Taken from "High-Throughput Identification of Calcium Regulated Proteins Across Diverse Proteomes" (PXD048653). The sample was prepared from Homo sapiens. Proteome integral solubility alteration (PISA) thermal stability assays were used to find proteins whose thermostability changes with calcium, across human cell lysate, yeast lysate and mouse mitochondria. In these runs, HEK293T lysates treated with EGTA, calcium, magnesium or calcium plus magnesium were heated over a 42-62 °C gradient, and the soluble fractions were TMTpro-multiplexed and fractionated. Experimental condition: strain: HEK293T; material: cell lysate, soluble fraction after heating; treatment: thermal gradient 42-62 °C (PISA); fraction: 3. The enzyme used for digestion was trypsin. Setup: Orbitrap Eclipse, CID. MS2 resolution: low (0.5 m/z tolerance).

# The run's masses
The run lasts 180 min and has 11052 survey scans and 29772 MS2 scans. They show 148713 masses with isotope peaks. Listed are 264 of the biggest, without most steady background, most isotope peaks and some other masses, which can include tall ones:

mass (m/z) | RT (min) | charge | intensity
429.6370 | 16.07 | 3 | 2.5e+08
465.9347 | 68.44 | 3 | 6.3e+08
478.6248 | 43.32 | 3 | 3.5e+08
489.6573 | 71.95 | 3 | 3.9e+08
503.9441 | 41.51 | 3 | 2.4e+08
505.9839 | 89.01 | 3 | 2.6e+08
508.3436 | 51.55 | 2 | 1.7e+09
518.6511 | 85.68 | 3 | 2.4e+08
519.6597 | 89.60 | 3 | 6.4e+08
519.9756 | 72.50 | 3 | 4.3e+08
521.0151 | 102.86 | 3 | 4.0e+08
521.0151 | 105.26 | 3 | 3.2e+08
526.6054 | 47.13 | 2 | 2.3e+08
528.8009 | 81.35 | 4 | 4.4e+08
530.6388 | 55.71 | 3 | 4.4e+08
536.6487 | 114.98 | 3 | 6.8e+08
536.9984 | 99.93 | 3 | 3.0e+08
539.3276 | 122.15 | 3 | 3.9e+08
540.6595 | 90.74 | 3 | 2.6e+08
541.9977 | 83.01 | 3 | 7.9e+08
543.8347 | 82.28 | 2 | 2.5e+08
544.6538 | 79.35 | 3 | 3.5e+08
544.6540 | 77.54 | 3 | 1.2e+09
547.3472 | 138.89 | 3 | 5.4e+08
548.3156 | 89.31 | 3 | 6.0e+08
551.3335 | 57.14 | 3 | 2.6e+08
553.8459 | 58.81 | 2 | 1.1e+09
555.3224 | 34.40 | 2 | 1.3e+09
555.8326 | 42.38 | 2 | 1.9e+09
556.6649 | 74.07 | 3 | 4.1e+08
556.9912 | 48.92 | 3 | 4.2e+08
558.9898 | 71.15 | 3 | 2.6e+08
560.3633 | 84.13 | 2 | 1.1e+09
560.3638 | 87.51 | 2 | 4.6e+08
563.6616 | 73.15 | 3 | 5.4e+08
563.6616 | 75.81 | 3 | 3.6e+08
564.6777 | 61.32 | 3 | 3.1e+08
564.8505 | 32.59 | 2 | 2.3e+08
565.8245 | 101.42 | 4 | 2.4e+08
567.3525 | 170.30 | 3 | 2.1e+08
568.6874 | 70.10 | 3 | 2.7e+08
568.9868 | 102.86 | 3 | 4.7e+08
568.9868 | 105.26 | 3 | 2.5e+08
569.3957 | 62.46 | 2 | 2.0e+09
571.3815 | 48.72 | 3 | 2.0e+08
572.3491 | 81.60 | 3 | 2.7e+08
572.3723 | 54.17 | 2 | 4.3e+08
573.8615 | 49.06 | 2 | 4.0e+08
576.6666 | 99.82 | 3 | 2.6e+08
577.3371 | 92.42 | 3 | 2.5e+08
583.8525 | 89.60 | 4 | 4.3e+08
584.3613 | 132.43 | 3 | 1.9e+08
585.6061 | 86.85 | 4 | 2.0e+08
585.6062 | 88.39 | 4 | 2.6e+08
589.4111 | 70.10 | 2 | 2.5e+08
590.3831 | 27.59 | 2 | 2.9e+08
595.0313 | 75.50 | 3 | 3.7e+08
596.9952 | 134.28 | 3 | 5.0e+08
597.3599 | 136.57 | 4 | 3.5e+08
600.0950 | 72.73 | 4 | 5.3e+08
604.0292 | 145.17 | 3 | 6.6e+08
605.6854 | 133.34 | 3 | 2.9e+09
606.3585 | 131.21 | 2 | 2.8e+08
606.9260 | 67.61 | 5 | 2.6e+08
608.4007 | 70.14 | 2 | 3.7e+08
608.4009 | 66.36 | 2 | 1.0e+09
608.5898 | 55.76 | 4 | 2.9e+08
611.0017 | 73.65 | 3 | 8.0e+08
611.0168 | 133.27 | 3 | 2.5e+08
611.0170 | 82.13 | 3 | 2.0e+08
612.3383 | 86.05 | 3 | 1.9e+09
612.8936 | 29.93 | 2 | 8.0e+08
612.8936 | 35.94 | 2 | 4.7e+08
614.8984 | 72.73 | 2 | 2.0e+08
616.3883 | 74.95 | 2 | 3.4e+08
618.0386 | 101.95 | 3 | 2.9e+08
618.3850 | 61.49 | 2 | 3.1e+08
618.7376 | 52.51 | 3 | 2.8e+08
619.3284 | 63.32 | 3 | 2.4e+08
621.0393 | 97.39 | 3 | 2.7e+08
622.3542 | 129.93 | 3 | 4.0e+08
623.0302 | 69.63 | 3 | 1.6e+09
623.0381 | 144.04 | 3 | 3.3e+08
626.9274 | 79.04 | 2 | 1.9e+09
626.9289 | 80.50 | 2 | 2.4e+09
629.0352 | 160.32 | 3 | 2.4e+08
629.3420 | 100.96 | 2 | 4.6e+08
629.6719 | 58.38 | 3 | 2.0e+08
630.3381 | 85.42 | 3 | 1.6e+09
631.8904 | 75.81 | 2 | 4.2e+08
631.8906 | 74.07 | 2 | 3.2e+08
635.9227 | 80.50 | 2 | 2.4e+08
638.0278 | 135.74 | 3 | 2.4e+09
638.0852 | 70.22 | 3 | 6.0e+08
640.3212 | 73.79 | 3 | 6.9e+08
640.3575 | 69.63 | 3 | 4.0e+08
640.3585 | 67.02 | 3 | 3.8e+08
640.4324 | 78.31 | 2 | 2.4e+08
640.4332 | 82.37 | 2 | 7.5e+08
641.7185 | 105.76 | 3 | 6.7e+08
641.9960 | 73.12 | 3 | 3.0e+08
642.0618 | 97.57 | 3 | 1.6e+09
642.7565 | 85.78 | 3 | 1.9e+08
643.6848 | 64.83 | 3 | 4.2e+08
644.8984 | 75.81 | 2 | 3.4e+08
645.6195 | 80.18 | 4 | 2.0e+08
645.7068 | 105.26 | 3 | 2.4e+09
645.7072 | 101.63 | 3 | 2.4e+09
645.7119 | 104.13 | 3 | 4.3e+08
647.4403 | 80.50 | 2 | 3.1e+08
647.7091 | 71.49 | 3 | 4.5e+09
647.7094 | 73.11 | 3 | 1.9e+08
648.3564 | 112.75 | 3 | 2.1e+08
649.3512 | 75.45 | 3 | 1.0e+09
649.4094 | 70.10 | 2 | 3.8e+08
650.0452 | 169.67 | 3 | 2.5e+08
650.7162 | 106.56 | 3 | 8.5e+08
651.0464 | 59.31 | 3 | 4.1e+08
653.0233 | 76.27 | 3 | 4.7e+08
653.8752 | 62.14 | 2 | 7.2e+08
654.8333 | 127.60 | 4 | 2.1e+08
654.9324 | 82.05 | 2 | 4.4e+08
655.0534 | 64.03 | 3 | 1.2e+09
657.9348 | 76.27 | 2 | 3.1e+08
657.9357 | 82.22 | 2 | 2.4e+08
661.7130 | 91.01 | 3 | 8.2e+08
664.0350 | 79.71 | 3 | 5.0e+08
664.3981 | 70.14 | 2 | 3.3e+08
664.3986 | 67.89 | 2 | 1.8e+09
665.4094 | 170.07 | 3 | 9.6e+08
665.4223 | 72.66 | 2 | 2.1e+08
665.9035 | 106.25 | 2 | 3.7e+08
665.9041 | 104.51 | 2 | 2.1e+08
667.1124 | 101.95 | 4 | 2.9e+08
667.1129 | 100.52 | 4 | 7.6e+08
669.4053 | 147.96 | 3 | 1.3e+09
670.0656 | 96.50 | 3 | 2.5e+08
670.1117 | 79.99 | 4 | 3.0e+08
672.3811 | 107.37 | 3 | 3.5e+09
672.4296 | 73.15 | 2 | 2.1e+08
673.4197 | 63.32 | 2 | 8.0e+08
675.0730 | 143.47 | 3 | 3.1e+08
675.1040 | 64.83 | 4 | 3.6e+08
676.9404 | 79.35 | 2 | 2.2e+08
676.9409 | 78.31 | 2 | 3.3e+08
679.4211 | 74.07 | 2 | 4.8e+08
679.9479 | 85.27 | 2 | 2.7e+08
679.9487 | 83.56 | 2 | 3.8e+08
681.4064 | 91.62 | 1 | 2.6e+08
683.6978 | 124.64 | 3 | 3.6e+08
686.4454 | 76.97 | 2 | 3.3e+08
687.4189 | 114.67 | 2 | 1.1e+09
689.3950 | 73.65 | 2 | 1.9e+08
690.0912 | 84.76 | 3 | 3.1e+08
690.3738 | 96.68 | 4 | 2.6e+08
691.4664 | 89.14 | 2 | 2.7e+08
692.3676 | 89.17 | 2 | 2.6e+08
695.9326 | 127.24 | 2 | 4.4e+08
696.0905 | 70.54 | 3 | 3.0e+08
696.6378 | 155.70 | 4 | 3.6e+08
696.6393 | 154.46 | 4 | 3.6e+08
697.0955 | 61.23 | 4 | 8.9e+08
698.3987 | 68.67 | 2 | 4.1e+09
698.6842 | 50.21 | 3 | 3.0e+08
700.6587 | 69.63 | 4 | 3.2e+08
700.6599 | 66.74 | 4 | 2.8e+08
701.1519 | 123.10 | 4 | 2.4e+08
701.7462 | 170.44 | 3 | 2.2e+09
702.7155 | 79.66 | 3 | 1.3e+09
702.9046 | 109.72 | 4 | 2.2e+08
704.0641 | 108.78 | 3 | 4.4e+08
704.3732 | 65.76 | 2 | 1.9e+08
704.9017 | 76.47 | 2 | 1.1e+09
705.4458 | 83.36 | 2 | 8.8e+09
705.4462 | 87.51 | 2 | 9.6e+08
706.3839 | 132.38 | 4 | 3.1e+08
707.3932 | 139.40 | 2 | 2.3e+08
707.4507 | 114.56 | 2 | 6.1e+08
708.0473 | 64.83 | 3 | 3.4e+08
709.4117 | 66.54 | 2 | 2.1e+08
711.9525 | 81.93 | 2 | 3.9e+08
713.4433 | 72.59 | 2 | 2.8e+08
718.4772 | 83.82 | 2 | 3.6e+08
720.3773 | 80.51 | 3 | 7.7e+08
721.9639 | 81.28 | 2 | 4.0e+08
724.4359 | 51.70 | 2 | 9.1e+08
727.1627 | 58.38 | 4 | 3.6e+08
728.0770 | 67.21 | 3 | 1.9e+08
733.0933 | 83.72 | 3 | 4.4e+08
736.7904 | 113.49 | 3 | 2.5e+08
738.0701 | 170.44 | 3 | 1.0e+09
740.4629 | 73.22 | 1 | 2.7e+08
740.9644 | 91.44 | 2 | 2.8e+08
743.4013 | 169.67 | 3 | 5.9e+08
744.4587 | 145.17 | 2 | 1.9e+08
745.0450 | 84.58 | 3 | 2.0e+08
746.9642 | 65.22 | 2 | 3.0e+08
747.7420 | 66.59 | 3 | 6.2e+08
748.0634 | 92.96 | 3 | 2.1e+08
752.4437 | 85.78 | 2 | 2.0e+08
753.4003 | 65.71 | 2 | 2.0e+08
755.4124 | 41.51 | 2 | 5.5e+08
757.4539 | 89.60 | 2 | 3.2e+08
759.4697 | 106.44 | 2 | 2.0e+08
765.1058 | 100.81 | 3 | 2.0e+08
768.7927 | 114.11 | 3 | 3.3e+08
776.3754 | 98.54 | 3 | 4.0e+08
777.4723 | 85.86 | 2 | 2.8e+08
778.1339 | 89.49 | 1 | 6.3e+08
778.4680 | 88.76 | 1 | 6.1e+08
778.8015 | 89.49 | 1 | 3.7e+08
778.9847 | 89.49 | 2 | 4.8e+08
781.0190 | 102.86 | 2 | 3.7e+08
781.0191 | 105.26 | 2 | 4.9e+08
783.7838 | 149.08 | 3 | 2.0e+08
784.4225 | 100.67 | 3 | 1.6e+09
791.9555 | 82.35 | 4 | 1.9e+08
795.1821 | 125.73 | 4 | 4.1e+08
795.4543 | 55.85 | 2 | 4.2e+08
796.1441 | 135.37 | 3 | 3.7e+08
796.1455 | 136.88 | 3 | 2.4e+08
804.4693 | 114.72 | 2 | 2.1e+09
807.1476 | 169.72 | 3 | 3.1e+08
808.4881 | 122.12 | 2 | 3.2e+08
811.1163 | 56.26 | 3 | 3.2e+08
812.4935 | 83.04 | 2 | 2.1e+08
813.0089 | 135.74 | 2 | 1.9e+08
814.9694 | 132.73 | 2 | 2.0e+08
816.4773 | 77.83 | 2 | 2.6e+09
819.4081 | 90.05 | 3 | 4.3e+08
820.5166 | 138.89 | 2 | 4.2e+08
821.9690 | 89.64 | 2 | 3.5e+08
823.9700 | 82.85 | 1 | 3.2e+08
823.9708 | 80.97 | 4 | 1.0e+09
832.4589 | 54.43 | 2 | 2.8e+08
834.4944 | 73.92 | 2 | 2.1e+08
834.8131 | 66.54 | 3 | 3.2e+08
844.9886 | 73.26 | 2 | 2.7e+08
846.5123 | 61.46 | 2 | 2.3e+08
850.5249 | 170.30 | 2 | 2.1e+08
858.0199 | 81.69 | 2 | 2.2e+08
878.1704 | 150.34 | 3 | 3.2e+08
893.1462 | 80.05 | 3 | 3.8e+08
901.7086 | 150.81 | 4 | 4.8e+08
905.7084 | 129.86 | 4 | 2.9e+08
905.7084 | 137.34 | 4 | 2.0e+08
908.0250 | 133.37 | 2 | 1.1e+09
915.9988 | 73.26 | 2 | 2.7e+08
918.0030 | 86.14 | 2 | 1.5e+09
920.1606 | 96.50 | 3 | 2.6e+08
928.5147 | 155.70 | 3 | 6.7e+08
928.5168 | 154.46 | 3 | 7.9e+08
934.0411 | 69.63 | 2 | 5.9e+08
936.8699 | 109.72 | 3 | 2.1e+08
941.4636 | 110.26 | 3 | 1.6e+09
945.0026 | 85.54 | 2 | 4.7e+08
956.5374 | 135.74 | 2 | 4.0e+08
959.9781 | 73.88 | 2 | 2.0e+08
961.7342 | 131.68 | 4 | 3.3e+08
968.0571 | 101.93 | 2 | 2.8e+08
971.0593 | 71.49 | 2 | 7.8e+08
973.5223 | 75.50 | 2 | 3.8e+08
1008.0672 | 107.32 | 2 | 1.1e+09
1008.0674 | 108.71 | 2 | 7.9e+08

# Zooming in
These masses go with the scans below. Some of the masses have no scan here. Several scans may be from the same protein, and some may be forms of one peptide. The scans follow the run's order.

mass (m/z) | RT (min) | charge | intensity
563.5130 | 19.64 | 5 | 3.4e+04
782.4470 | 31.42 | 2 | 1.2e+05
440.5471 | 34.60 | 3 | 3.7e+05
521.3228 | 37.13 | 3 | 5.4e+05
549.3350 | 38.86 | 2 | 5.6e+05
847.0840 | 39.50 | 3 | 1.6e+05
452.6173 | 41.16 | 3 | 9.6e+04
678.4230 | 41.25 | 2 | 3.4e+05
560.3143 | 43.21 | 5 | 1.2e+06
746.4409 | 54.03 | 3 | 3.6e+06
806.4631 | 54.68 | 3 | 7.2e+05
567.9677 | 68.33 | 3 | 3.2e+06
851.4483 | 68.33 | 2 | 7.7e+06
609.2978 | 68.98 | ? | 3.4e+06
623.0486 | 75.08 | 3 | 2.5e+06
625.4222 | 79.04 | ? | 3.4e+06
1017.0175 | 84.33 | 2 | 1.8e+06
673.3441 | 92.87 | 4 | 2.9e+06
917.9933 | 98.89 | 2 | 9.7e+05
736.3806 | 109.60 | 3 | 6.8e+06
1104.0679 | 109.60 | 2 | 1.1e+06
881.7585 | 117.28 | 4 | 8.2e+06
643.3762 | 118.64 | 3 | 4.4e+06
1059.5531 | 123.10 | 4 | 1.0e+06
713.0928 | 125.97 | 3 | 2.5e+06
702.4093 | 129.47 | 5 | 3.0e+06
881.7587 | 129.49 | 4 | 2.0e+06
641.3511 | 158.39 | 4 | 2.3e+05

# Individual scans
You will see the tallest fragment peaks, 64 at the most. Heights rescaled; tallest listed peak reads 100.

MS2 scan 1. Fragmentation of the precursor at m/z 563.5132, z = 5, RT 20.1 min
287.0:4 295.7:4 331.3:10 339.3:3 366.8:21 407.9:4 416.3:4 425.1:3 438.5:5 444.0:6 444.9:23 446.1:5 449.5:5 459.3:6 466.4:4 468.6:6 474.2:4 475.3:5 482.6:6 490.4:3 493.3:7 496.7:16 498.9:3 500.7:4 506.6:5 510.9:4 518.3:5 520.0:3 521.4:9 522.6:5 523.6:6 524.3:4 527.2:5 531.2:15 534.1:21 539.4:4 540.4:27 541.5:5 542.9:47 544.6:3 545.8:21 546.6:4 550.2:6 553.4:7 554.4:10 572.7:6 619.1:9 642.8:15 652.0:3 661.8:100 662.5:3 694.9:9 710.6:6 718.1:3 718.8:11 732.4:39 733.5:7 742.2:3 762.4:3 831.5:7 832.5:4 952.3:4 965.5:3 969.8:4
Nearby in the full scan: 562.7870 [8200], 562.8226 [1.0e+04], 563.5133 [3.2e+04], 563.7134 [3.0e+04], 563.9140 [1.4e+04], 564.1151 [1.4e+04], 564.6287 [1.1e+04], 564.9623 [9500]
Top hit: (tmtpro)-STPAAVGAM(ox)EDK(tmtpro)SAEHK(tmtpro)R
Probability correct: 90%
Source protein: Testin (TES, Q9UGI8)
What each peak is: b4²⁺ at 331.3, b5²⁺ at 366.8, b7²⁺ at 444.9, b2-H2O at 475.3, b2 at 493.3, y10³⁺ at 619.1, y11³⁺ at 642.8, y12³⁺ at 661.8, y13³⁺ at 694.9, y14³⁺ at 718.8, b5 at 732.4, b5+i at 733.5, b6 at 831.5, b6+i at 832.5

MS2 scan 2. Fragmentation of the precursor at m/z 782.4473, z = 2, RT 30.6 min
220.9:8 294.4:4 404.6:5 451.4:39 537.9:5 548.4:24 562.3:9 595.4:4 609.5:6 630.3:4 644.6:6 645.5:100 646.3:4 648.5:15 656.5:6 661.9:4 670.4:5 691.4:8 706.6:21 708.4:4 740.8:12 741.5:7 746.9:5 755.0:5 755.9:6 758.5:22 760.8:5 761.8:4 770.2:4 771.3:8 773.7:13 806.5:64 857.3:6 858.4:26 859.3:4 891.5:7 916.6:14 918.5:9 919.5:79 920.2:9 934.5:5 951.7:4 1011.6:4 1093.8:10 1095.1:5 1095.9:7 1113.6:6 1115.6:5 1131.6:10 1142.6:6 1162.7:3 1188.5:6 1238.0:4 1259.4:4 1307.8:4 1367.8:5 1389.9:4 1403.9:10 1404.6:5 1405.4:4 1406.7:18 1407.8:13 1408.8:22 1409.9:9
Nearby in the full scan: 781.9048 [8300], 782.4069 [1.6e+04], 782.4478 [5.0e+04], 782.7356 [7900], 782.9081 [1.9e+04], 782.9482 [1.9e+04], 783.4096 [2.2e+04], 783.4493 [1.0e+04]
Top hit: (tmtpro)-QEEDIPPK(tmtpro)
Probability correct: 99%
Source protein: TRAF2 and NCK-interacting protein kinase (TNIK, Q9UKE5)
What each peak is: y1 at 451.4, y2 at 548.4, b2 at 562.3, y3 at 645.5, b3 at 691.4, y4-NH3 at 741.5, y4 at 758.5, p-H2O²⁺ at 773.7, b4 at 806.5, a5 at 891.5, b5 at 919.5, y7 at 1131.6

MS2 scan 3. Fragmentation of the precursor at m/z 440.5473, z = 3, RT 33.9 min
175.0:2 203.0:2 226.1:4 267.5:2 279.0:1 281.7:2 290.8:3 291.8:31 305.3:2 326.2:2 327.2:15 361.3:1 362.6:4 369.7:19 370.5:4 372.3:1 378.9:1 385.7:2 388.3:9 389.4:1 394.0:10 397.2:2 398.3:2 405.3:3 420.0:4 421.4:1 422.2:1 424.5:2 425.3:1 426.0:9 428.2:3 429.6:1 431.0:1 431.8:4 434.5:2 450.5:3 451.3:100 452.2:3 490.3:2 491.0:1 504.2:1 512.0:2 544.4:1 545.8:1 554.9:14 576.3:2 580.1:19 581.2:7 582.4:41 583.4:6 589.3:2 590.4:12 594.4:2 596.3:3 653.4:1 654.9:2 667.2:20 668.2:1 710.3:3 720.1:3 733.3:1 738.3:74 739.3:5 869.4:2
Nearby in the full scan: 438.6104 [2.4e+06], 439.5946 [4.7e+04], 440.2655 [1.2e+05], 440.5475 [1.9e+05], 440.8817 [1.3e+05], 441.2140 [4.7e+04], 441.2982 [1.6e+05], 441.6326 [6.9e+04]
Top hit: YDDMAAAMK(tmtpro)
Probability correct: 99%
Source protein: 14-3-3 protein beta/alpha (YWHAB, P31946) (or a close relative)
What each peak is: y1²⁺ at 226.1, y2²⁺ at 291.8, y3²⁺ at 327.2, b7²⁺ at 369.7, b3 at 394.0, y5²⁺ at 398.3, y1 at 451.3, y1+i at 452.2, y2 at 582.4, y2+i at 583.4, b5 at 596.3, b6 at 667.2, b6+i at 668.2, b7 at 738.3, b7+i at 739.3

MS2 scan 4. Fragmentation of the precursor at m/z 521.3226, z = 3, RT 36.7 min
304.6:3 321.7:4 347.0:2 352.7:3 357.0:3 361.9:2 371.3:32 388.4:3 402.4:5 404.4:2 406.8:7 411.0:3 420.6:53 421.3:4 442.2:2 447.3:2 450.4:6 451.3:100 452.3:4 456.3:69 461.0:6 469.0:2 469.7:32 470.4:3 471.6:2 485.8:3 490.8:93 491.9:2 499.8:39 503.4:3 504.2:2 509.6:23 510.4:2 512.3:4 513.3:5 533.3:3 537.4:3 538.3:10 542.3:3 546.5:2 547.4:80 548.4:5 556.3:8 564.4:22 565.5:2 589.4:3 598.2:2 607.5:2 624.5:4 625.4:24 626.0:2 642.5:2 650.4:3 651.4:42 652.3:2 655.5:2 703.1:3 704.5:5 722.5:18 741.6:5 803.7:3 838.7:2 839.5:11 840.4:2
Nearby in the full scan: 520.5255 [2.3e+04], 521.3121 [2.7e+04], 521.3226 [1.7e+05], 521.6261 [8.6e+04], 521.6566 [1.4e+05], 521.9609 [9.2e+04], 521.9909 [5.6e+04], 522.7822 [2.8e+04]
Top hit: (tmtpro)-HAEVVASIK(tmtpro)
Probability correct: 99%
Source protein: Na(+)/H(+) exchange regulatory cofactor NHE-RF2 (NHERF2, Q15599)
What each peak is: y4²⁺ at 361.9, b4²⁺ at 371.3, b5²⁺ at 420.6, b1 at 442.2, y1 at 451.3, y1+i at 452.3, b6²⁺ at 456.3, b7-H2O²⁺ at 490.8, b7²⁺ at 499.8, b2 at 513.3, b8-H2O²⁺ or y2-NH3 at 547.4, b8²⁺ at 556.3, y2 at 564.4, y2+i at 565.5, y3 at 651.4, y3+i at 652.3, y4 at 722.5

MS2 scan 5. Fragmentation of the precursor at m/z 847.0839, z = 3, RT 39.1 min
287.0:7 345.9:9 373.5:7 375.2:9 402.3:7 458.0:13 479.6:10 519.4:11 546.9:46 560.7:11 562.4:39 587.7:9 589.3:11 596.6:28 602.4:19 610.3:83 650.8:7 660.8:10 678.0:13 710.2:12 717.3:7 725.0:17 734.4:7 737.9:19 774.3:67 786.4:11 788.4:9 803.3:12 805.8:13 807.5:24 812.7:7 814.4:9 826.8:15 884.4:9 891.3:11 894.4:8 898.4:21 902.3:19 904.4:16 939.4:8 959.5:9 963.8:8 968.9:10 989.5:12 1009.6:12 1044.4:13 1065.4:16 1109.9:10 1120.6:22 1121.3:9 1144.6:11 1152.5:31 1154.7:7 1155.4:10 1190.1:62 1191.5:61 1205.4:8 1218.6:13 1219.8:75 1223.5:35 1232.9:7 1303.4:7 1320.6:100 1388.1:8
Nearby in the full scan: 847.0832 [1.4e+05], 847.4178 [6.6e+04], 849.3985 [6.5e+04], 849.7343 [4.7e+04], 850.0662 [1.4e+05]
Top hit: (tmtpro)-ARPEAYQVPASYQPDEEER
Probability correct: 99%
Source protein: RanBP-type and C3HC4-type zinc finger-containing protein 1 (RBCK1, Q9BYM8)
What each peak is: y2-NH3 at 287.0, y4 at 562.4, b8²⁺ at 610.3, y11²⁺ at 660.8, y12²⁺ at 710.2, b11²⁺ at 737.9, y6 at 774.3, y7-H2O at 884.4, y15²⁺ at 891.3, y7 at 902.3, b15²⁺ at 989.5, y8 at 1065.4, b7 at 1120.6, y9 at 1152.5, b8 at 1219.8, y10 at 1223.5, y11 at 1320.6

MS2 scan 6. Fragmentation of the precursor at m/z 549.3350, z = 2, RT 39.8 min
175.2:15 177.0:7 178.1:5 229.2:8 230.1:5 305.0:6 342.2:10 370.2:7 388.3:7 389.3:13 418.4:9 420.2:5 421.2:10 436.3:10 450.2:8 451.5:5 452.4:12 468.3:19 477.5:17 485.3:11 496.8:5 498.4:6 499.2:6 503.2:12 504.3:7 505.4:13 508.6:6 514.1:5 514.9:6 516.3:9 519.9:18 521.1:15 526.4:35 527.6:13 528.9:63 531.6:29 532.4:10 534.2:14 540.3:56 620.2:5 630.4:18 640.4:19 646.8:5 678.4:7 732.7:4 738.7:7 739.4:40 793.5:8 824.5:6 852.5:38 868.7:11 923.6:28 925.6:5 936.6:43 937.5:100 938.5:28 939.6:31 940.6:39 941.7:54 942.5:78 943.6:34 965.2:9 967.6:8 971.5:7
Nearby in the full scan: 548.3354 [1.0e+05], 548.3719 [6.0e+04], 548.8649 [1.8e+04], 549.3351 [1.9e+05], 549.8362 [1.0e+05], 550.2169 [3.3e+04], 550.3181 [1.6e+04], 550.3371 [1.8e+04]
Top hit: (tmtpro)-YTAVLAR
Probability correct: 99%
Source protein: Transcriptional adapter 3 (TADA3, O75528)
What each peak is: y1 at 175.2, y3-NH3 at 342.2, b1 at 468.3, p-H2O²⁺ at 540.3, y6 at 630.4, b3 at 640.4, b4 at 739.4, a5 at 824.5, b5 at 852.5, b6 at 923.6

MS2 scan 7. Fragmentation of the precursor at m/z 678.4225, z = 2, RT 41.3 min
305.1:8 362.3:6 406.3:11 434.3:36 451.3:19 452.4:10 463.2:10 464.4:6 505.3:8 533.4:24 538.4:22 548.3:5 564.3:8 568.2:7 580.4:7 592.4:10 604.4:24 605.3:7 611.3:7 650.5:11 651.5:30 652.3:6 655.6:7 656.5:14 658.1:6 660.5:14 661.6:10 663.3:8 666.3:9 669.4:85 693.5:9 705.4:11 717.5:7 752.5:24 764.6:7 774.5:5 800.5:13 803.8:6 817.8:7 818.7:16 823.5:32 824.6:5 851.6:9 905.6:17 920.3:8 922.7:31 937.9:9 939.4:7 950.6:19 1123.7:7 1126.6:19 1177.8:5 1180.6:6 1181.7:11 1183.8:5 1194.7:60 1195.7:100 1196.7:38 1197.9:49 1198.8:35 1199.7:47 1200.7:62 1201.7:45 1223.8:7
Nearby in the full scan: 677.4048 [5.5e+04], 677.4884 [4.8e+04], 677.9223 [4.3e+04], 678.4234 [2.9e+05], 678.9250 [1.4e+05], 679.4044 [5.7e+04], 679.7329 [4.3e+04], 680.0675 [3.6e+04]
Top hit: (tmtpro)-EVATLSK(tmtpro)
Probability correct: 90%
Source protein: Probable ATP-dependent RNA helicase DHX34 (DHX34, Q14147)
What each peak is: a1 at 406.3, b1 at 434.3, y1 at 451.3, a2 at 505.3, b2 at 533.4, y2 at 538.4, b3 at 604.4, b3+i at 605.3, y3 at 651.5, y3+i at 652.3, p-H2O²⁺ at 669.4, b4 at 705.4, y4 at 752.5, b5-H2O at 800.5, b5 at 818.7, y5 at 823.5, y5+i at 824.6, b6 at 905.6, y6 at 922.7

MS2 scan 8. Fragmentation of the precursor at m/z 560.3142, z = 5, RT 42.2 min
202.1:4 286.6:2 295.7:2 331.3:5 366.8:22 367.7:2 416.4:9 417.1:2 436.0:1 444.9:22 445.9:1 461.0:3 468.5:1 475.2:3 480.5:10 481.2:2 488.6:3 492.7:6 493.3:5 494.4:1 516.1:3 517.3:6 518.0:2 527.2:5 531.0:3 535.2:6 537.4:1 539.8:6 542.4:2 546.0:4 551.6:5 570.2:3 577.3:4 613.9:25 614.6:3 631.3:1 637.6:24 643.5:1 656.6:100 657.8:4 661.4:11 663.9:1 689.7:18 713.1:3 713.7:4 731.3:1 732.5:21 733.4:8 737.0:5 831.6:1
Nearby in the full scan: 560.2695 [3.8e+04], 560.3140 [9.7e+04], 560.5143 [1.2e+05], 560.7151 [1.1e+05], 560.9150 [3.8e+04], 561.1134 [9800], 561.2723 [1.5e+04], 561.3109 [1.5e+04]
Relative to scan 1, the neutral mass is about 15.99 Da lighter. Shared peaks include that scan's b2, b5, b5²⁺ and b7²⁺. Moved by the same mass, divided by the ion's charge: that scan's y10³⁺ to 613.9, y11³⁺ to 637.6, y12³⁺ to 656.6, y13³⁺ to 689.7.
Top hit: (tmtpro)-STPAAVGAMEDK(tmtpro)SAEHK(tmtpro)R
Probability correct: 99%
Source protein: Testin (TES, Q9UGI8)
What each peak is: b5²⁺ at 366.8, b6²⁺ at 416.4, b7²⁺ at 444.9, b8²⁺ at 480.5, b2 at 493.3, b2+i at 494.4, b9²⁺ at 546.0, y10³⁺ at 613.9, y11³⁺ at 637.6, y12³⁺ at 656.6, b4 at 661.4, y13³⁺ at 689.7, b5 at 732.5, b5+i at 733.4

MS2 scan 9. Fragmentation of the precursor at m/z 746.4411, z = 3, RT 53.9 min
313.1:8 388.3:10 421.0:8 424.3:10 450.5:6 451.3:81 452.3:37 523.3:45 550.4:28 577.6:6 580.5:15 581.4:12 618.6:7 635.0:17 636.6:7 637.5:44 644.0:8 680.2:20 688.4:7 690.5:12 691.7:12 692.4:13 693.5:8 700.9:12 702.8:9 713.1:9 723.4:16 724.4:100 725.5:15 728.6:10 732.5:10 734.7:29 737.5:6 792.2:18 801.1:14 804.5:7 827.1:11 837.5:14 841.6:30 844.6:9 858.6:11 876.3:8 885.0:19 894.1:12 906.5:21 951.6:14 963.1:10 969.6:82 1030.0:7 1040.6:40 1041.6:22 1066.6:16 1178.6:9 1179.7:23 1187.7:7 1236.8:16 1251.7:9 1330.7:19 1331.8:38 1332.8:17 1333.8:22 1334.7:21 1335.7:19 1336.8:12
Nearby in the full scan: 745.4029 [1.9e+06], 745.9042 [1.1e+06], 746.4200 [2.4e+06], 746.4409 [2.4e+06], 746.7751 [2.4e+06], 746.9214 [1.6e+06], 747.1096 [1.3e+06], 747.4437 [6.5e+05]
Top hit: QALLK(tmtpro)QGQDNLSSVK(tmtpro)
Probability correct: 99%
Source protein: Endoplasmic reticulum resident protein 29 (ERP29, P30040)
What each peak is: b3 at 313.1, y1 at 451.3, y2 at 550.4, b8-H2O²⁺ at 577.6, b9-H2O²⁺ at 635.0, y12-H2O³⁺ at 636.6, y3 at 637.5, b9²⁺ at 644.0, y10²⁺ at 690.5, b10²⁺ at 700.9, y4 at 724.4, y4+i at 725.5, b12²⁺ at 801.1, y5 at 837.5, b5-NH3 at 841.6, b13²⁺ at 844.6, b5 at 858.6, b14-H2O²⁺ at 885.0, b14²⁺ at 894.1, y11²⁺ at 906.5, y6 at 951.6, y12²⁺ at 963.1, b6-NH3 at 969.6, y7 at 1066.6, y9 at 1251.7

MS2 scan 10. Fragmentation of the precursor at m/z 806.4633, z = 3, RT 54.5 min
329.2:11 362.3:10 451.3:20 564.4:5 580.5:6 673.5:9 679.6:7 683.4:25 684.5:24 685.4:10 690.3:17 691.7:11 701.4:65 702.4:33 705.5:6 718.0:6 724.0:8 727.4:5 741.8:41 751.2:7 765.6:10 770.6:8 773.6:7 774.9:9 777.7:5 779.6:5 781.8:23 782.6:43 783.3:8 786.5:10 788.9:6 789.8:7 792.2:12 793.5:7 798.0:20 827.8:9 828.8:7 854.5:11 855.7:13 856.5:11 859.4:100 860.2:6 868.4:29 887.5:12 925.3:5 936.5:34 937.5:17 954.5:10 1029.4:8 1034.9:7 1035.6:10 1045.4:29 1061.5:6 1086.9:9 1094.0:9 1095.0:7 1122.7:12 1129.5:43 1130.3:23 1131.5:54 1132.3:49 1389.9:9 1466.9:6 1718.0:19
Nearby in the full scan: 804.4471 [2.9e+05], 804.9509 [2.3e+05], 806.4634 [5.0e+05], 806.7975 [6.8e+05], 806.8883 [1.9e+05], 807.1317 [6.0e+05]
Top hit: (tmtpro)-GPLEPGPPK(tmtpro)PGVPQEPGR
Probability correct: 99%
Source protein: RanBP-type and C3HC4-type zinc finger-containing protein 1 (RBCK1, Q9BYM8)
What each peak is: y3 at 329.2, b1 at 362.3, y6 at 683.4, b4 at 701.4, b4+i at 702.4, b9²⁺ at 741.8, a5 at 770.6, b10²⁺ at 789.8, b6 at 855.7, y14²⁺ at 859.4, b12²⁺ at 868.4, y9 at 936.5, y9+i at 937.5, b15²⁺ at 1045.4, b16²⁺ at 1094.0, b12-NH3 at 1718.0

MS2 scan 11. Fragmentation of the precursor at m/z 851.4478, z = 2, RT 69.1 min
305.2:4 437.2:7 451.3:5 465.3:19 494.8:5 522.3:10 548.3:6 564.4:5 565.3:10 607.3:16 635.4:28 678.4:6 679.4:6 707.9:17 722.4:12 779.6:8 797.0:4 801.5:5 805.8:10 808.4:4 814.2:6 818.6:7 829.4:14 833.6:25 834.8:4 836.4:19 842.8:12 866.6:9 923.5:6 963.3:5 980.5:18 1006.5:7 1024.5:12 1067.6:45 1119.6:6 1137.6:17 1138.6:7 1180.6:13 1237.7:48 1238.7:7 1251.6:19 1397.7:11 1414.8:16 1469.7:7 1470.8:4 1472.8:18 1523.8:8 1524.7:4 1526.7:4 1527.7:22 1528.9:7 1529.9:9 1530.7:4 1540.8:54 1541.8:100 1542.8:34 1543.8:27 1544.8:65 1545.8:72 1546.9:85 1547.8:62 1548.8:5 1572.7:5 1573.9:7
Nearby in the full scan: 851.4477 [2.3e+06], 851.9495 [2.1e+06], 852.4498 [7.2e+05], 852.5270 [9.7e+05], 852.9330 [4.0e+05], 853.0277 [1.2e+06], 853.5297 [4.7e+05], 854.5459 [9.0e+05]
Top hit: (tmtpro)-C(cam)GLSNSTLNYLR
Probability correct: 99%
Source protein: LIM domain-binding protein 1 (LDB1, Q86U70)
What each peak is: a1 at 437.2, y3 at 451.3, b1 at 465.3, b2 at 522.3, y4-NH3 at 548.3, y4 at 565.3, a3 at 607.3, b3 at 635.4, y5 at 678.4, b4 at 722.4, y6 at 779.6, a5 at 808.4, b5 at 836.4, p-H2O²⁺ at 842.8, y7 at 866.6, b6 at 923.5, y8 at 980.5, b7-H2O at 1006.5, b7 at 1024.5, y9 at 1067.6, b8-H2O at 1119.6, b8 at 1137.6, b8+i at 1138.6, y10 at 1180.6, y11 at 1237.7, y11+i at 1238.7, b9 at 1251.6, b10-NH3 at 1397.7, b10 at 1414.8, b11 at 1527.7, b11+i at 1528.9

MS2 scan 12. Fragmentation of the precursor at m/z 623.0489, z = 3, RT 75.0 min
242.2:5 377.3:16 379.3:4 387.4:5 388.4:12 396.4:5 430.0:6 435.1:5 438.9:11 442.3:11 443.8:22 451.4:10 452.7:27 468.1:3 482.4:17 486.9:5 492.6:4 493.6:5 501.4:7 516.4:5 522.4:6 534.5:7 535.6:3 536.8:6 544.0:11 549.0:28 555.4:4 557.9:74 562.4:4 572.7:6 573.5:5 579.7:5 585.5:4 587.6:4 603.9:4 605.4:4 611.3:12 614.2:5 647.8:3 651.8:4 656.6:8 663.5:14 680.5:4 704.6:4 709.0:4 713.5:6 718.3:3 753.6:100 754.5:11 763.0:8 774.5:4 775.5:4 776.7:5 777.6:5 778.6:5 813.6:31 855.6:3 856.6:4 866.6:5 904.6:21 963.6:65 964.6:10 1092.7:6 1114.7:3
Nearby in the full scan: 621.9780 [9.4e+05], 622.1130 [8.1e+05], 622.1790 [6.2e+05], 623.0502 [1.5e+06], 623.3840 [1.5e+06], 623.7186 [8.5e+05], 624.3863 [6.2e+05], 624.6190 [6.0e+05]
Top hit: IQTK(tmtpro)EPLPTLPLGR
Probability correct: 99%
Source protein: Serine protease HTRA2, mitochondrial (HTRA2, O43464)
What each peak is: b2 at 242.2, y7²⁺ at 377.3, b4²⁺ at 388.4, y4 at 442.3, b5-H2O²⁺ at 443.8, b5²⁺ at 452.7, y9²⁺ at 482.4, b7-H2O²⁺ at 549.0, y5 at 555.4, b7²⁺ at 557.9, b10²⁺ at 713.5, y7 at 753.6, y7+i at 754.5, y11²⁺ at 763.0, y12²⁺ at 813.6, y8 at 866.6, b5 at 904.6, y9 at 963.6, y9+i at 964.6, y10 at 1092.7, b7 at 1114.7

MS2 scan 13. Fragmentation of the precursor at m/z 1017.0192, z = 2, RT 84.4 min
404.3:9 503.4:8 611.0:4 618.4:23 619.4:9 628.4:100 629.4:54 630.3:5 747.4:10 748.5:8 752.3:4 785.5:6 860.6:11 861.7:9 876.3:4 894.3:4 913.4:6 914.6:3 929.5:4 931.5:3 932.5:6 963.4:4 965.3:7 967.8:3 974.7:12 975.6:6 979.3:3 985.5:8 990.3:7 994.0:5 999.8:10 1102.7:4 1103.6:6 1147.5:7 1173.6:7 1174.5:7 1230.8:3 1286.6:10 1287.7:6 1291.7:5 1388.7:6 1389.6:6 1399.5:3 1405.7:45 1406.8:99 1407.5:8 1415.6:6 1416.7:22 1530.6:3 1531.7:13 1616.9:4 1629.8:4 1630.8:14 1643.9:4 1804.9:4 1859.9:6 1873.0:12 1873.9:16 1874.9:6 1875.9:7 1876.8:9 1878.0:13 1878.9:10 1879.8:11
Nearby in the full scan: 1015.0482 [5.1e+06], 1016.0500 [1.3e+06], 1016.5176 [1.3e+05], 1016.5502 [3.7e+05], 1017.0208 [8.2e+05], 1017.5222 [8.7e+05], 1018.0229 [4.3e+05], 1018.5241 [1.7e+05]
Top hit: (tmtpro)-VVDEINQGMDPINER
Probability correct: 99%
Source protein: Structural maintenance of chromosomes protein 5 (SMC5, Q8IY18)
What each peak is: b1 at 404.3, b2 at 503.4, b3 at 618.4, b3+i at 619.4, y5 at 628.4, y5+i at 629.4, b4 at 747.4, b5 at 860.6, y8-H2O at 913.4, y8-H2O+i at 914.6, y8 at 931.5, b6 at 974.7, b6+i at 975.6, b7 at 1102.7, y10 at 1173.6, y11 at 1286.6, y11+i at 1287.7, b10-NH3 at 1388.7, b10-NH3+i at 1389.6, b10 at 1405.7, y12 at 1415.6, y13 at 1530.6, y14 at 1629.8

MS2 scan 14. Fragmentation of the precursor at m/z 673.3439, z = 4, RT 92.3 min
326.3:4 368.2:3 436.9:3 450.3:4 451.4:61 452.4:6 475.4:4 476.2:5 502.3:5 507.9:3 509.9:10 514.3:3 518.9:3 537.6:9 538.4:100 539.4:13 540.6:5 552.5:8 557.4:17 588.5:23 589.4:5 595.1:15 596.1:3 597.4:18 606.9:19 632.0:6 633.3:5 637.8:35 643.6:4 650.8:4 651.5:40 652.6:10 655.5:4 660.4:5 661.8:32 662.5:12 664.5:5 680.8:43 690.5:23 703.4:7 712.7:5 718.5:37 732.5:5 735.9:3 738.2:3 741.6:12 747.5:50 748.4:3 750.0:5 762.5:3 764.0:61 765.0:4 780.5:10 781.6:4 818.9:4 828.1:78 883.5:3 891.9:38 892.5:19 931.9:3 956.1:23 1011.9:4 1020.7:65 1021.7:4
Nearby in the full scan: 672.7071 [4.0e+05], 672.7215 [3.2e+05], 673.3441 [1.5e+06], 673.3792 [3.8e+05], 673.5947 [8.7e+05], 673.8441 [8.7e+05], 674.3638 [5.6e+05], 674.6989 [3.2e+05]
Top hit: (tmtpro)-RDEMDELEGFQQQELSK(tmtpro)
Probability correct: 99%
Source protein: Golgin subfamily A member 1 (GOLGA1, Q92805)
What each peak is: y1 at 451.4, y1+i at 452.4, y2 at 538.4, y2+i at 539.4, b7²⁺ at 597.4, y3 at 651.5, y3+i at 652.6, b8²⁺ at 661.8, b9²⁺ at 690.5, y4-H2O at 762.5, b10²⁺ at 764.0, y4 at 780.5, y4+i at 781.6, b11²⁺ at 828.1, b12²⁺ at 891.9, b13²⁺ at 956.1, b14²⁺ at 1020.7

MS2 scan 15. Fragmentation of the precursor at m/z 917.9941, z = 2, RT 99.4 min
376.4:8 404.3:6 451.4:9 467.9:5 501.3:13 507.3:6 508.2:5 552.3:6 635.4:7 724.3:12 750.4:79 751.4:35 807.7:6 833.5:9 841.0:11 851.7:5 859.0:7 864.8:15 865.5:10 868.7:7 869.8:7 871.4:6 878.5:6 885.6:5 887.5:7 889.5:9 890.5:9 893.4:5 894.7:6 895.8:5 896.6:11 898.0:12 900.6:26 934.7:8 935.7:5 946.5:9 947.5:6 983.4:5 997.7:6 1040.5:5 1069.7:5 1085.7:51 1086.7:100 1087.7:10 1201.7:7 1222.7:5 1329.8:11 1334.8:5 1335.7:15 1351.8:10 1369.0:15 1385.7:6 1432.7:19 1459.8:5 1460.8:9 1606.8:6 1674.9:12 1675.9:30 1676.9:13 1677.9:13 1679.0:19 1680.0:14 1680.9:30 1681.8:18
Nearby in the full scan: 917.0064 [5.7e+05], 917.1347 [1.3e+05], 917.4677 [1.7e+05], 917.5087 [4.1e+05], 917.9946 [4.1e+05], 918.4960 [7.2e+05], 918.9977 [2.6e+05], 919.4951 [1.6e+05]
Top hit: (tmtpro)-AMQDPVFQLPTAGR
Probability correct: 99%
Source protein: Golgin subfamily A member 1 (GOLGA1, Q92805)
What each peak is: b1 at 376.4, y4 at 404.3, y5 at 501.3, b2 at 507.3, b3 at 635.4, b4 at 750.4, b4+i at 751.4, y8 at 889.5, b6 at 946.5, b6+i at 947.5, y10 at 1085.7, b9 at 1334.8, y13 at 1459.8

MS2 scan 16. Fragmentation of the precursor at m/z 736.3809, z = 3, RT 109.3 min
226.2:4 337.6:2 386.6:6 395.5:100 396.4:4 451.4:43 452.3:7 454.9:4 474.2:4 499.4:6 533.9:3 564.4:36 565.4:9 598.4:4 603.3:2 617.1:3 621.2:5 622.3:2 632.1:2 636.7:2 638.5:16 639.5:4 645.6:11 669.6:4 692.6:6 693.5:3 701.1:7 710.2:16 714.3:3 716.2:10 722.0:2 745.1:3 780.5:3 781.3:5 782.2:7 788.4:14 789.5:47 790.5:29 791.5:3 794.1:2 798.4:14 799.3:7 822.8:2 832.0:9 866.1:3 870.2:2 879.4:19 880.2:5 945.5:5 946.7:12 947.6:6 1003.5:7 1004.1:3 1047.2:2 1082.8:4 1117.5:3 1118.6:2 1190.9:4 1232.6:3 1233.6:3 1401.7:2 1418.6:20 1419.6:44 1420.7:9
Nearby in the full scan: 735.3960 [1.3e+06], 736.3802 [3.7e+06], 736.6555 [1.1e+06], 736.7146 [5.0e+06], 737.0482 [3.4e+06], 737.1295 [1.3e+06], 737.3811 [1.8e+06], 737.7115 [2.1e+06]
Top hit: (tmtpro)-SFVC(cam)FGDDGEPQLK(tmtpro)
Probability correct: 99%
Source protein: Calmodulin-regulated spectrin-associated protein 2 (CAMSAP2, Q08AD1)
What each peak is: y1²⁺ at 226.2, y4²⁺ at 395.5, y1 at 451.4, y1+i at 452.3, y2 at 564.4, y2+i at 565.4, y8²⁺ at 603.3, b3 at 638.5, b3+i at 639.5, b9²⁺ at 645.6, y3 at 692.6, y3+i at 693.5, b10²⁺ at 710.2, b4-H2O at 780.5, y4 at 789.5, y4+i at 790.5, b4 at 798.4, b4+i at 799.3, b13²⁺ at 879.4, b5 at 945.5, b7 at 1117.5, b7+i at 1118.6, b8 at 1232.6, b10 at 1418.6

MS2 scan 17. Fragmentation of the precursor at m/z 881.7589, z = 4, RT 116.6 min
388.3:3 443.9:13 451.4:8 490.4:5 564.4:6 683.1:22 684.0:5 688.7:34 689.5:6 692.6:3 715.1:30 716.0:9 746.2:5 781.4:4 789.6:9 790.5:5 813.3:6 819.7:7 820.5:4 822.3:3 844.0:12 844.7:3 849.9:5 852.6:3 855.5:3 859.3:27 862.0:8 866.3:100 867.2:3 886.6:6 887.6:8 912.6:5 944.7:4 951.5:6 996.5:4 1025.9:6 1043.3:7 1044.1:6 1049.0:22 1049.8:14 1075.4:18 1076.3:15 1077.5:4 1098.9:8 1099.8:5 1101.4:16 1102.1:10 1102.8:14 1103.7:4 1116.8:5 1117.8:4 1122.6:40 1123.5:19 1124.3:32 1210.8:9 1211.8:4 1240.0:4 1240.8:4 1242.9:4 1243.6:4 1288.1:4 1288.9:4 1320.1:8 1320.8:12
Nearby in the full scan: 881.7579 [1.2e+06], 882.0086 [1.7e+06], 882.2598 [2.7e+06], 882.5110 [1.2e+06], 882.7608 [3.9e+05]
Top hit: (tmtpro)-M(ox)MENGIK(tmtpro)PVYVFDGK(tmtpro)PPQLK(tmtpro)
Probability correct: 55%
Lower-ranked matches: (tmtpro)-MM(ox)ENGIK(tmtpro)PVYVFDGK(tmtpro)PPQLK(tmtpro) - 40%
Positional isomers that this scan does not fully resolve.
Source protein: Flap endonuclease 1 (FEN1, P39748)
What each peak is under the best match: y5²⁺ at 443.9, y1 at 451.4, y2 at 564.4, y7²⁺ at 688.7, y3 at 692.6, b7²⁺ at 715.1, y4 at 789.6, y4+i at 790.5, b5-NH3 at 866.3, b5-NH3+i at 867.2, y5 at 886.6, b6 at 996.5, y13²⁺ at 1049.0, b13²⁺ at 1075.4, b15²⁺ at 1320.1

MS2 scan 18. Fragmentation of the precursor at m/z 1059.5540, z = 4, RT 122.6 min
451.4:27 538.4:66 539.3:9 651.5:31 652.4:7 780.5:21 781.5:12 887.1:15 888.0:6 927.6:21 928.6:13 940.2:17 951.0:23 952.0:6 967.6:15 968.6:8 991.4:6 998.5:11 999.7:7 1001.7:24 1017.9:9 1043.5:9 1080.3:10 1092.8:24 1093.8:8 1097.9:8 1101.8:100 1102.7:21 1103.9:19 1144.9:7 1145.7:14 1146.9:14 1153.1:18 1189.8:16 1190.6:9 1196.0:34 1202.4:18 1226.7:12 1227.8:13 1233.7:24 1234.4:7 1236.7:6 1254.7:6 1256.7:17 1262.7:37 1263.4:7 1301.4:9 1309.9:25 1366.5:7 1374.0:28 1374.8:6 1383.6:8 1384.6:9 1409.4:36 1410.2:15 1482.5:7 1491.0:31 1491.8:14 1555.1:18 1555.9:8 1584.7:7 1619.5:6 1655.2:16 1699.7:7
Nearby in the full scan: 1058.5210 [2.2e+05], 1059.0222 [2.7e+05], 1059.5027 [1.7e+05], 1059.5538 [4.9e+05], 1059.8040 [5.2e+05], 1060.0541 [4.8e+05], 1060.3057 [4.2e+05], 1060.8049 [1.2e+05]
Top hit: (tmtpro)-YLSEVASGDNK(tmtpro)QTTVSNSQQAYQEAFEISK(tmtpro)
Probability correct: 99%
Source protein: 14-3-3 protein beta/alpha (YWHAB, P31946)
What each peak is: y1 at 451.4, y2 at 538.4, y2+i at 539.3, y3 at 651.5, y3+i at 652.4, y4 at 780.5, y4+i at 781.5, b11²⁺ at 887.1, y5 at 927.6, y5+i at 928.6, b12²⁺ at 951.0, b6 at 967.6, b6+i at 968.6, y6 at 998.5, y6+i at 999.7, b13²⁺ at 1001.7, y15²⁺ at 1017.9, b15-H2O²⁺ at 1092.8, b15²⁺ at 1101.8, b17²⁺ at 1202.4, b9 at 1226.7, b18-H2O²⁺ at 1236.7, y29³⁺ at 1256.7, b19²⁺ at 1309.9, b20²⁺ at 1374.0, b21²⁺ at 1409.4, b22²⁺ at 1491.0, b23²⁺ at 1555.1, b24²⁺ at 1619.5, b25²⁺ at 1655.2

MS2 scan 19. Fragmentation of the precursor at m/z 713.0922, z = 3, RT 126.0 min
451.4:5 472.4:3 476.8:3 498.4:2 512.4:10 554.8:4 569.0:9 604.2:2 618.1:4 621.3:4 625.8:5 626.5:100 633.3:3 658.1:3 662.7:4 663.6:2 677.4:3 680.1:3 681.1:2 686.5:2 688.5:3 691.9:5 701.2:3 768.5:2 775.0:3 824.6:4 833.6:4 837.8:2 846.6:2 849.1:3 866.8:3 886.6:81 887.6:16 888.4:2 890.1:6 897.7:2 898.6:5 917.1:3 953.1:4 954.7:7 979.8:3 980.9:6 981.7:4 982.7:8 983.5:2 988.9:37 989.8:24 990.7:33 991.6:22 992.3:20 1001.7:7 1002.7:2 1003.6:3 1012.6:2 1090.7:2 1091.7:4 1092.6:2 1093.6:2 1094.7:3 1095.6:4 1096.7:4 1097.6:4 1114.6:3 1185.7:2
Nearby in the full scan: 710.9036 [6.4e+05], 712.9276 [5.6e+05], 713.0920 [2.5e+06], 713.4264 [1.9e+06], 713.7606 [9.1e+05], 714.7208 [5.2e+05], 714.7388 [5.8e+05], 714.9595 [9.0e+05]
Top hit: (tmtpro)-TK(tmtpro)NALDPMSVLLAR
Probability correct: 99%
Source protein: Lysosomal Pro-X carboxypeptidase (PRCP, P42785)
What each peak is: y4 at 472.4, b4²⁺ at 512.4, b5²⁺ at 569.0, b6²⁺ at 626.5, y8 at 886.6, y8+i at 887.6, y9-H2O at 983.5, y9 at 1001.7, y9+i at 1002.7, y10 at 1114.6, y11 at 1185.7

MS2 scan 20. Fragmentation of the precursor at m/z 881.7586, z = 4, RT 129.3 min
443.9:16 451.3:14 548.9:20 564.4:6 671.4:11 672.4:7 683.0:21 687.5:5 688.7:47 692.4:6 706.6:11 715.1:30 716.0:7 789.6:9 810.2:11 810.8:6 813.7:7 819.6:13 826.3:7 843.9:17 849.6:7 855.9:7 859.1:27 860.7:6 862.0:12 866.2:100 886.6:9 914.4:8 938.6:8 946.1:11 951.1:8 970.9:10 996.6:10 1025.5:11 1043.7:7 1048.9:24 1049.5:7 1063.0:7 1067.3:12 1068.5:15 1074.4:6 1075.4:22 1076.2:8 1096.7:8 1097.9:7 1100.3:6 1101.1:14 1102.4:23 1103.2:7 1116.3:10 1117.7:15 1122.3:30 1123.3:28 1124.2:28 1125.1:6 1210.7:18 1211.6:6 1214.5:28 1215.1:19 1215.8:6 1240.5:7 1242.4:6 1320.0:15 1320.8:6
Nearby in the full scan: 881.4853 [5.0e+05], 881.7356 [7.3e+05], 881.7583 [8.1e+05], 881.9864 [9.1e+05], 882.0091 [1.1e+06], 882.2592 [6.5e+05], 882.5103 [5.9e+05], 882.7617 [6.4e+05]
Top hit: (tmtpro)-M(ox)MENGIK(tmtpro)PVYVFDGK(tmtpro)PPQLK(tmtpro)
Probability correct: 50%
Lower-ranked matches: (tmtpro)-MM(ox)ENGIK(tmtpro)PVYVFDGK(tmtpro)PPQLK(tmtpro) - 45%
Positional isomers that this scan does not fully resolve.
Source protein: Flap endonuclease 1 (FEN1, P39748)
What each peak is under the best match: y5²⁺ at 443.9, y1 at 451.3, y2 at 564.4, y7²⁺ at 688.7, y3 at 692.4, b7²⁺ at 715.1, y4 at 789.6, y9²⁺ at 819.6, b4 at 826.3, y14³⁺ at 843.9, y5 at 886.6, y17³⁺ at 938.6, b6 at 996.6, y13²⁺ at 1048.9, b13²⁺ at 1075.4, b15²⁺ at 1320.0

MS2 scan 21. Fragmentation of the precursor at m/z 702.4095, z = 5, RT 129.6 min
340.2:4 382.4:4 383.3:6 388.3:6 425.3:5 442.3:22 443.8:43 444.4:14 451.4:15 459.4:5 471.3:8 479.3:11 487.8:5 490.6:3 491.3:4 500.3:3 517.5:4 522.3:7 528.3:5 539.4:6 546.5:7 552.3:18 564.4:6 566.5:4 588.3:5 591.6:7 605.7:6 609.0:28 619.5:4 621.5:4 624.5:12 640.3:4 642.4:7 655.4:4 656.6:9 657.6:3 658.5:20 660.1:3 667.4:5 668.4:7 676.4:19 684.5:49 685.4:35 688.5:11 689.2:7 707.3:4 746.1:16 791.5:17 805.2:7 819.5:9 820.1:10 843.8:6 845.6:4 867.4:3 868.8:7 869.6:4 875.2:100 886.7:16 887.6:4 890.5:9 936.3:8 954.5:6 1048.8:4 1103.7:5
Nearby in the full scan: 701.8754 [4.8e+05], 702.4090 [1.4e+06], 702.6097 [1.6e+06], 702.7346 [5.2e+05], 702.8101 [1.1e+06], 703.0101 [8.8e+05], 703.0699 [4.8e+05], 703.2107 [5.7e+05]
Top hit: (tmtpro)-MMENGIK(tmtpro)PVYVFDGK(tmtpro)PPQLK(tmtpro)
Probability correct: 99%
Source protein: Flap endonuclease 1 (FEN1, P39748)
What each peak is: y5²⁺ at 443.8, y1 at 451.4, a2 at 539.4, y2 at 564.4, a3 at 668.4, y7²⁺ at 688.5, y8²⁺ at 746.1, y9²⁺ at 819.5, b5 at 867.4, b15³⁺ at 875.2, y5 or b10²⁺ at 886.7, b11²⁺ at 936.3, y13²⁺ at 1048.8

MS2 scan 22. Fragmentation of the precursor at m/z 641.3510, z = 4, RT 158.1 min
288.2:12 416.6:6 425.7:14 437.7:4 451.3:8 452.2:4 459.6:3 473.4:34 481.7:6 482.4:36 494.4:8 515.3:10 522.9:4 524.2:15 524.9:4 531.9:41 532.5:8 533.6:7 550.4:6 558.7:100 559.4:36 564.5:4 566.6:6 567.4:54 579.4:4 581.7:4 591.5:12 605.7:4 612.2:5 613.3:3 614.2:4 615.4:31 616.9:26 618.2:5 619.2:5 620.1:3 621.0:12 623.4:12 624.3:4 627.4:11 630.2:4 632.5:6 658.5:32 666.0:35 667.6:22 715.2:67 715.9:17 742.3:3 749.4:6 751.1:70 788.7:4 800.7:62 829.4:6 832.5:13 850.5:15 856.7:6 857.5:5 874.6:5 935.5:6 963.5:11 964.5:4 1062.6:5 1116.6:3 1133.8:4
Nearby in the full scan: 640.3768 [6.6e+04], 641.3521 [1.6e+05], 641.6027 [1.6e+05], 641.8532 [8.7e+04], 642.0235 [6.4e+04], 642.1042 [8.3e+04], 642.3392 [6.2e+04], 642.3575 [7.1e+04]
Top hit: (tmtpro)-DITDTLVAVTIS(-h2o)EGAHHLDLR
Probability correct: 55%
Lower-ranked matches: (tmtpro)-DITDTLVAVTISEGAHHLD(-h2o)LR - 15%; (tmtpro)-DITDTLVAVTISE(-h2o)GAHHLDLR - 10%; other - 20%
Positional isomers that this scan does not fully resolve.
Source protein: Lysosomal Pro-X carboxypeptidase (PRCP, P42785)
What each peak is under the best match: y2 at 288.2, b5²⁺ at 425.7, b6²⁺ at 482.4, b2-H2O at 515.3, y9²⁺ at 524.2, b7²⁺ at 531.9, y10²⁺ at 558.7, b8²⁺ at 567.4, y11²⁺ at 615.4, b9²⁺ at 616.9, b10-H2O²⁺ at 658.5, y12²⁺ at 666.0, b10²⁺ at 667.6, b4 at 749.4, y14²⁺ at 751.1, y15²⁺ at 800.7, b5-H2O at 832.5, b5 at 850.5, b6 at 963.5, b6+i at 964.5, b7 at 1062.6, y10 at 1116.6, b8 at 1133.8

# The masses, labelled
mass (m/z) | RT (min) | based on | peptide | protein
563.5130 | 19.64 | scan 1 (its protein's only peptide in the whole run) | (tmtpro)-STPAAVGAM(ox)EDK(tmtpro)SAEHK(tmtpro)R | TES (rests on one peptide)
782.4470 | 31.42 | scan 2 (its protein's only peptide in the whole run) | (tmtpro)-QEEDIPPK(tmtpro) | TNIK (rests on one peptide)
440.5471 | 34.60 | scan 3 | YDDMAAAMK(tmtpro) | YWHAB (or a close relative)
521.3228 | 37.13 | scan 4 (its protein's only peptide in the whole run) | (tmtpro)-HAEVVASIK(tmtpro) | NHERF2 (rests on one peptide)
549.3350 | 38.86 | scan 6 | (tmtpro)-YTAVLAR | TADA3
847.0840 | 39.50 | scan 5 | (tmtpro)-ARPEAYQVPASYQPDEEER | RBCK1
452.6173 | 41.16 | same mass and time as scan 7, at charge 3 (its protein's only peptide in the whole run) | (tmtpro)-EVATLSK(tmtpro) | DHX34 (rests on one peptide)
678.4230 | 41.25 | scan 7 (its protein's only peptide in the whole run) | (tmtpro)-EVATLSK(tmtpro) | DHX34 (rests on one peptide)
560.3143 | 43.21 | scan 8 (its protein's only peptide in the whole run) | (tmtpro)-STPAAVGAMEDK(tmtpro)SAEHK(tmtpro)R | TES (rests on one peptide)
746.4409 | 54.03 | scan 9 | QALLK(tmtpro)QGQDNLSSVK(tmtpro) | ERP29
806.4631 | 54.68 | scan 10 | (tmtpro)-GPLEPGPPK(tmtpro)PGVPQEPGR | RBCK1
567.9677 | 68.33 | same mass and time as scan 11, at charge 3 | (tmtpro)-C(cam)GLSNSTLNYLR | LDB1
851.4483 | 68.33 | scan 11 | (tmtpro)-C(cam)GLSNSTLNYLR | LDB1
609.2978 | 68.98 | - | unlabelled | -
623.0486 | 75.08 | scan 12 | IQTK(tmtpro)EPLPTLPLGR | HTRA2
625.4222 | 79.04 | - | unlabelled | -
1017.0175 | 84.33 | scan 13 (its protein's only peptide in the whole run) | (tmtpro)-VVDEINQGMDPINER | SMC5 (rests on one peptide)
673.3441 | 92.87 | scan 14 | (tmtpro)-RDEMDELEGFQQQELSK(tmtpro) | GOLGA1
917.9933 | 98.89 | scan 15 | (tmtpro)-AMQDPVFQLPTAGR | GOLGA1
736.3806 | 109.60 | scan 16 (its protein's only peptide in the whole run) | (tmtpro)-SFVC(cam)FGDDGEPQLK(tmtpro) | CAMSAP2 (rests on one peptide)
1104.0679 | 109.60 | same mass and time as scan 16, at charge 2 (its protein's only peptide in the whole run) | (tmtpro)-SFVC(cam)FGDDGEPQLK(tmtpro) | CAMSAP2 (rests on one peptide)
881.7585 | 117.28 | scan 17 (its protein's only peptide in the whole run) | (tmtpro)-M(ox)MENGIK(tmtpro)PVYVFDGK(tmtpro)PPQLK(tmtpro) (site uncertain) | FEN1 (rests on one peptide)
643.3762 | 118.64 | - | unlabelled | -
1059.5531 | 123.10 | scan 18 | (tmtpro)-YLSEVASGDNK(tmtpro)QTTVSNSQQAYQEAFEISK(tmtpro) | YWHAB
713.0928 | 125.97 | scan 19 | (tmtpro)-TK(tmtpro)NALDPMSVLLAR | PRCP
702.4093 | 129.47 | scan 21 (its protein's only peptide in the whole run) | (tmtpro)-MMENGIK(tmtpro)PVYVFDGK(tmtpro)PPQLK(tmtpro) | FEN1 (rests on one peptide)
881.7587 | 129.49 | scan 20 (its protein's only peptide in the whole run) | (tmtpro)-M(ox)MENGIK(tmtpro)PVYVFDGK(tmtpro)PPQLK(tmtpro) (site uncertain) | FEN1 (rests on one peptide)
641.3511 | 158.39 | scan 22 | (tmtpro)-DITDTLVAVTIS(-h2o)EGAHHLDLR (site uncertain) | PRCP

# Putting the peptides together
- Scans 3 and 18: 2 peptides of 14-3-3 protein beta/alpha (YWHAB, P31946). These scans cover residues 21-29 and 130-159 of its 246 residues. 1 of the peptides could also come from a close relative.
- Scans 5 and 10: 2 peptides of RanBP-type and C3HC4-type zinc finger-containing protein 1 (RBCK1, Q9BYM8). These scans cover residues 166-183 and 219-237 of its 510 residues.
- Scans 14 and 15: 2 peptides of Golgin subfamily A member 1 (GOLGA1, Q92805). These scans cover residues 167-183 and 592-605 of its 767 residues.
- Scans 19 and 22: 2 peptides of Lysosomal Pro-X carboxypeptidase (PRCP, P42785). These scans cover residues 440-474 of its 496 residues.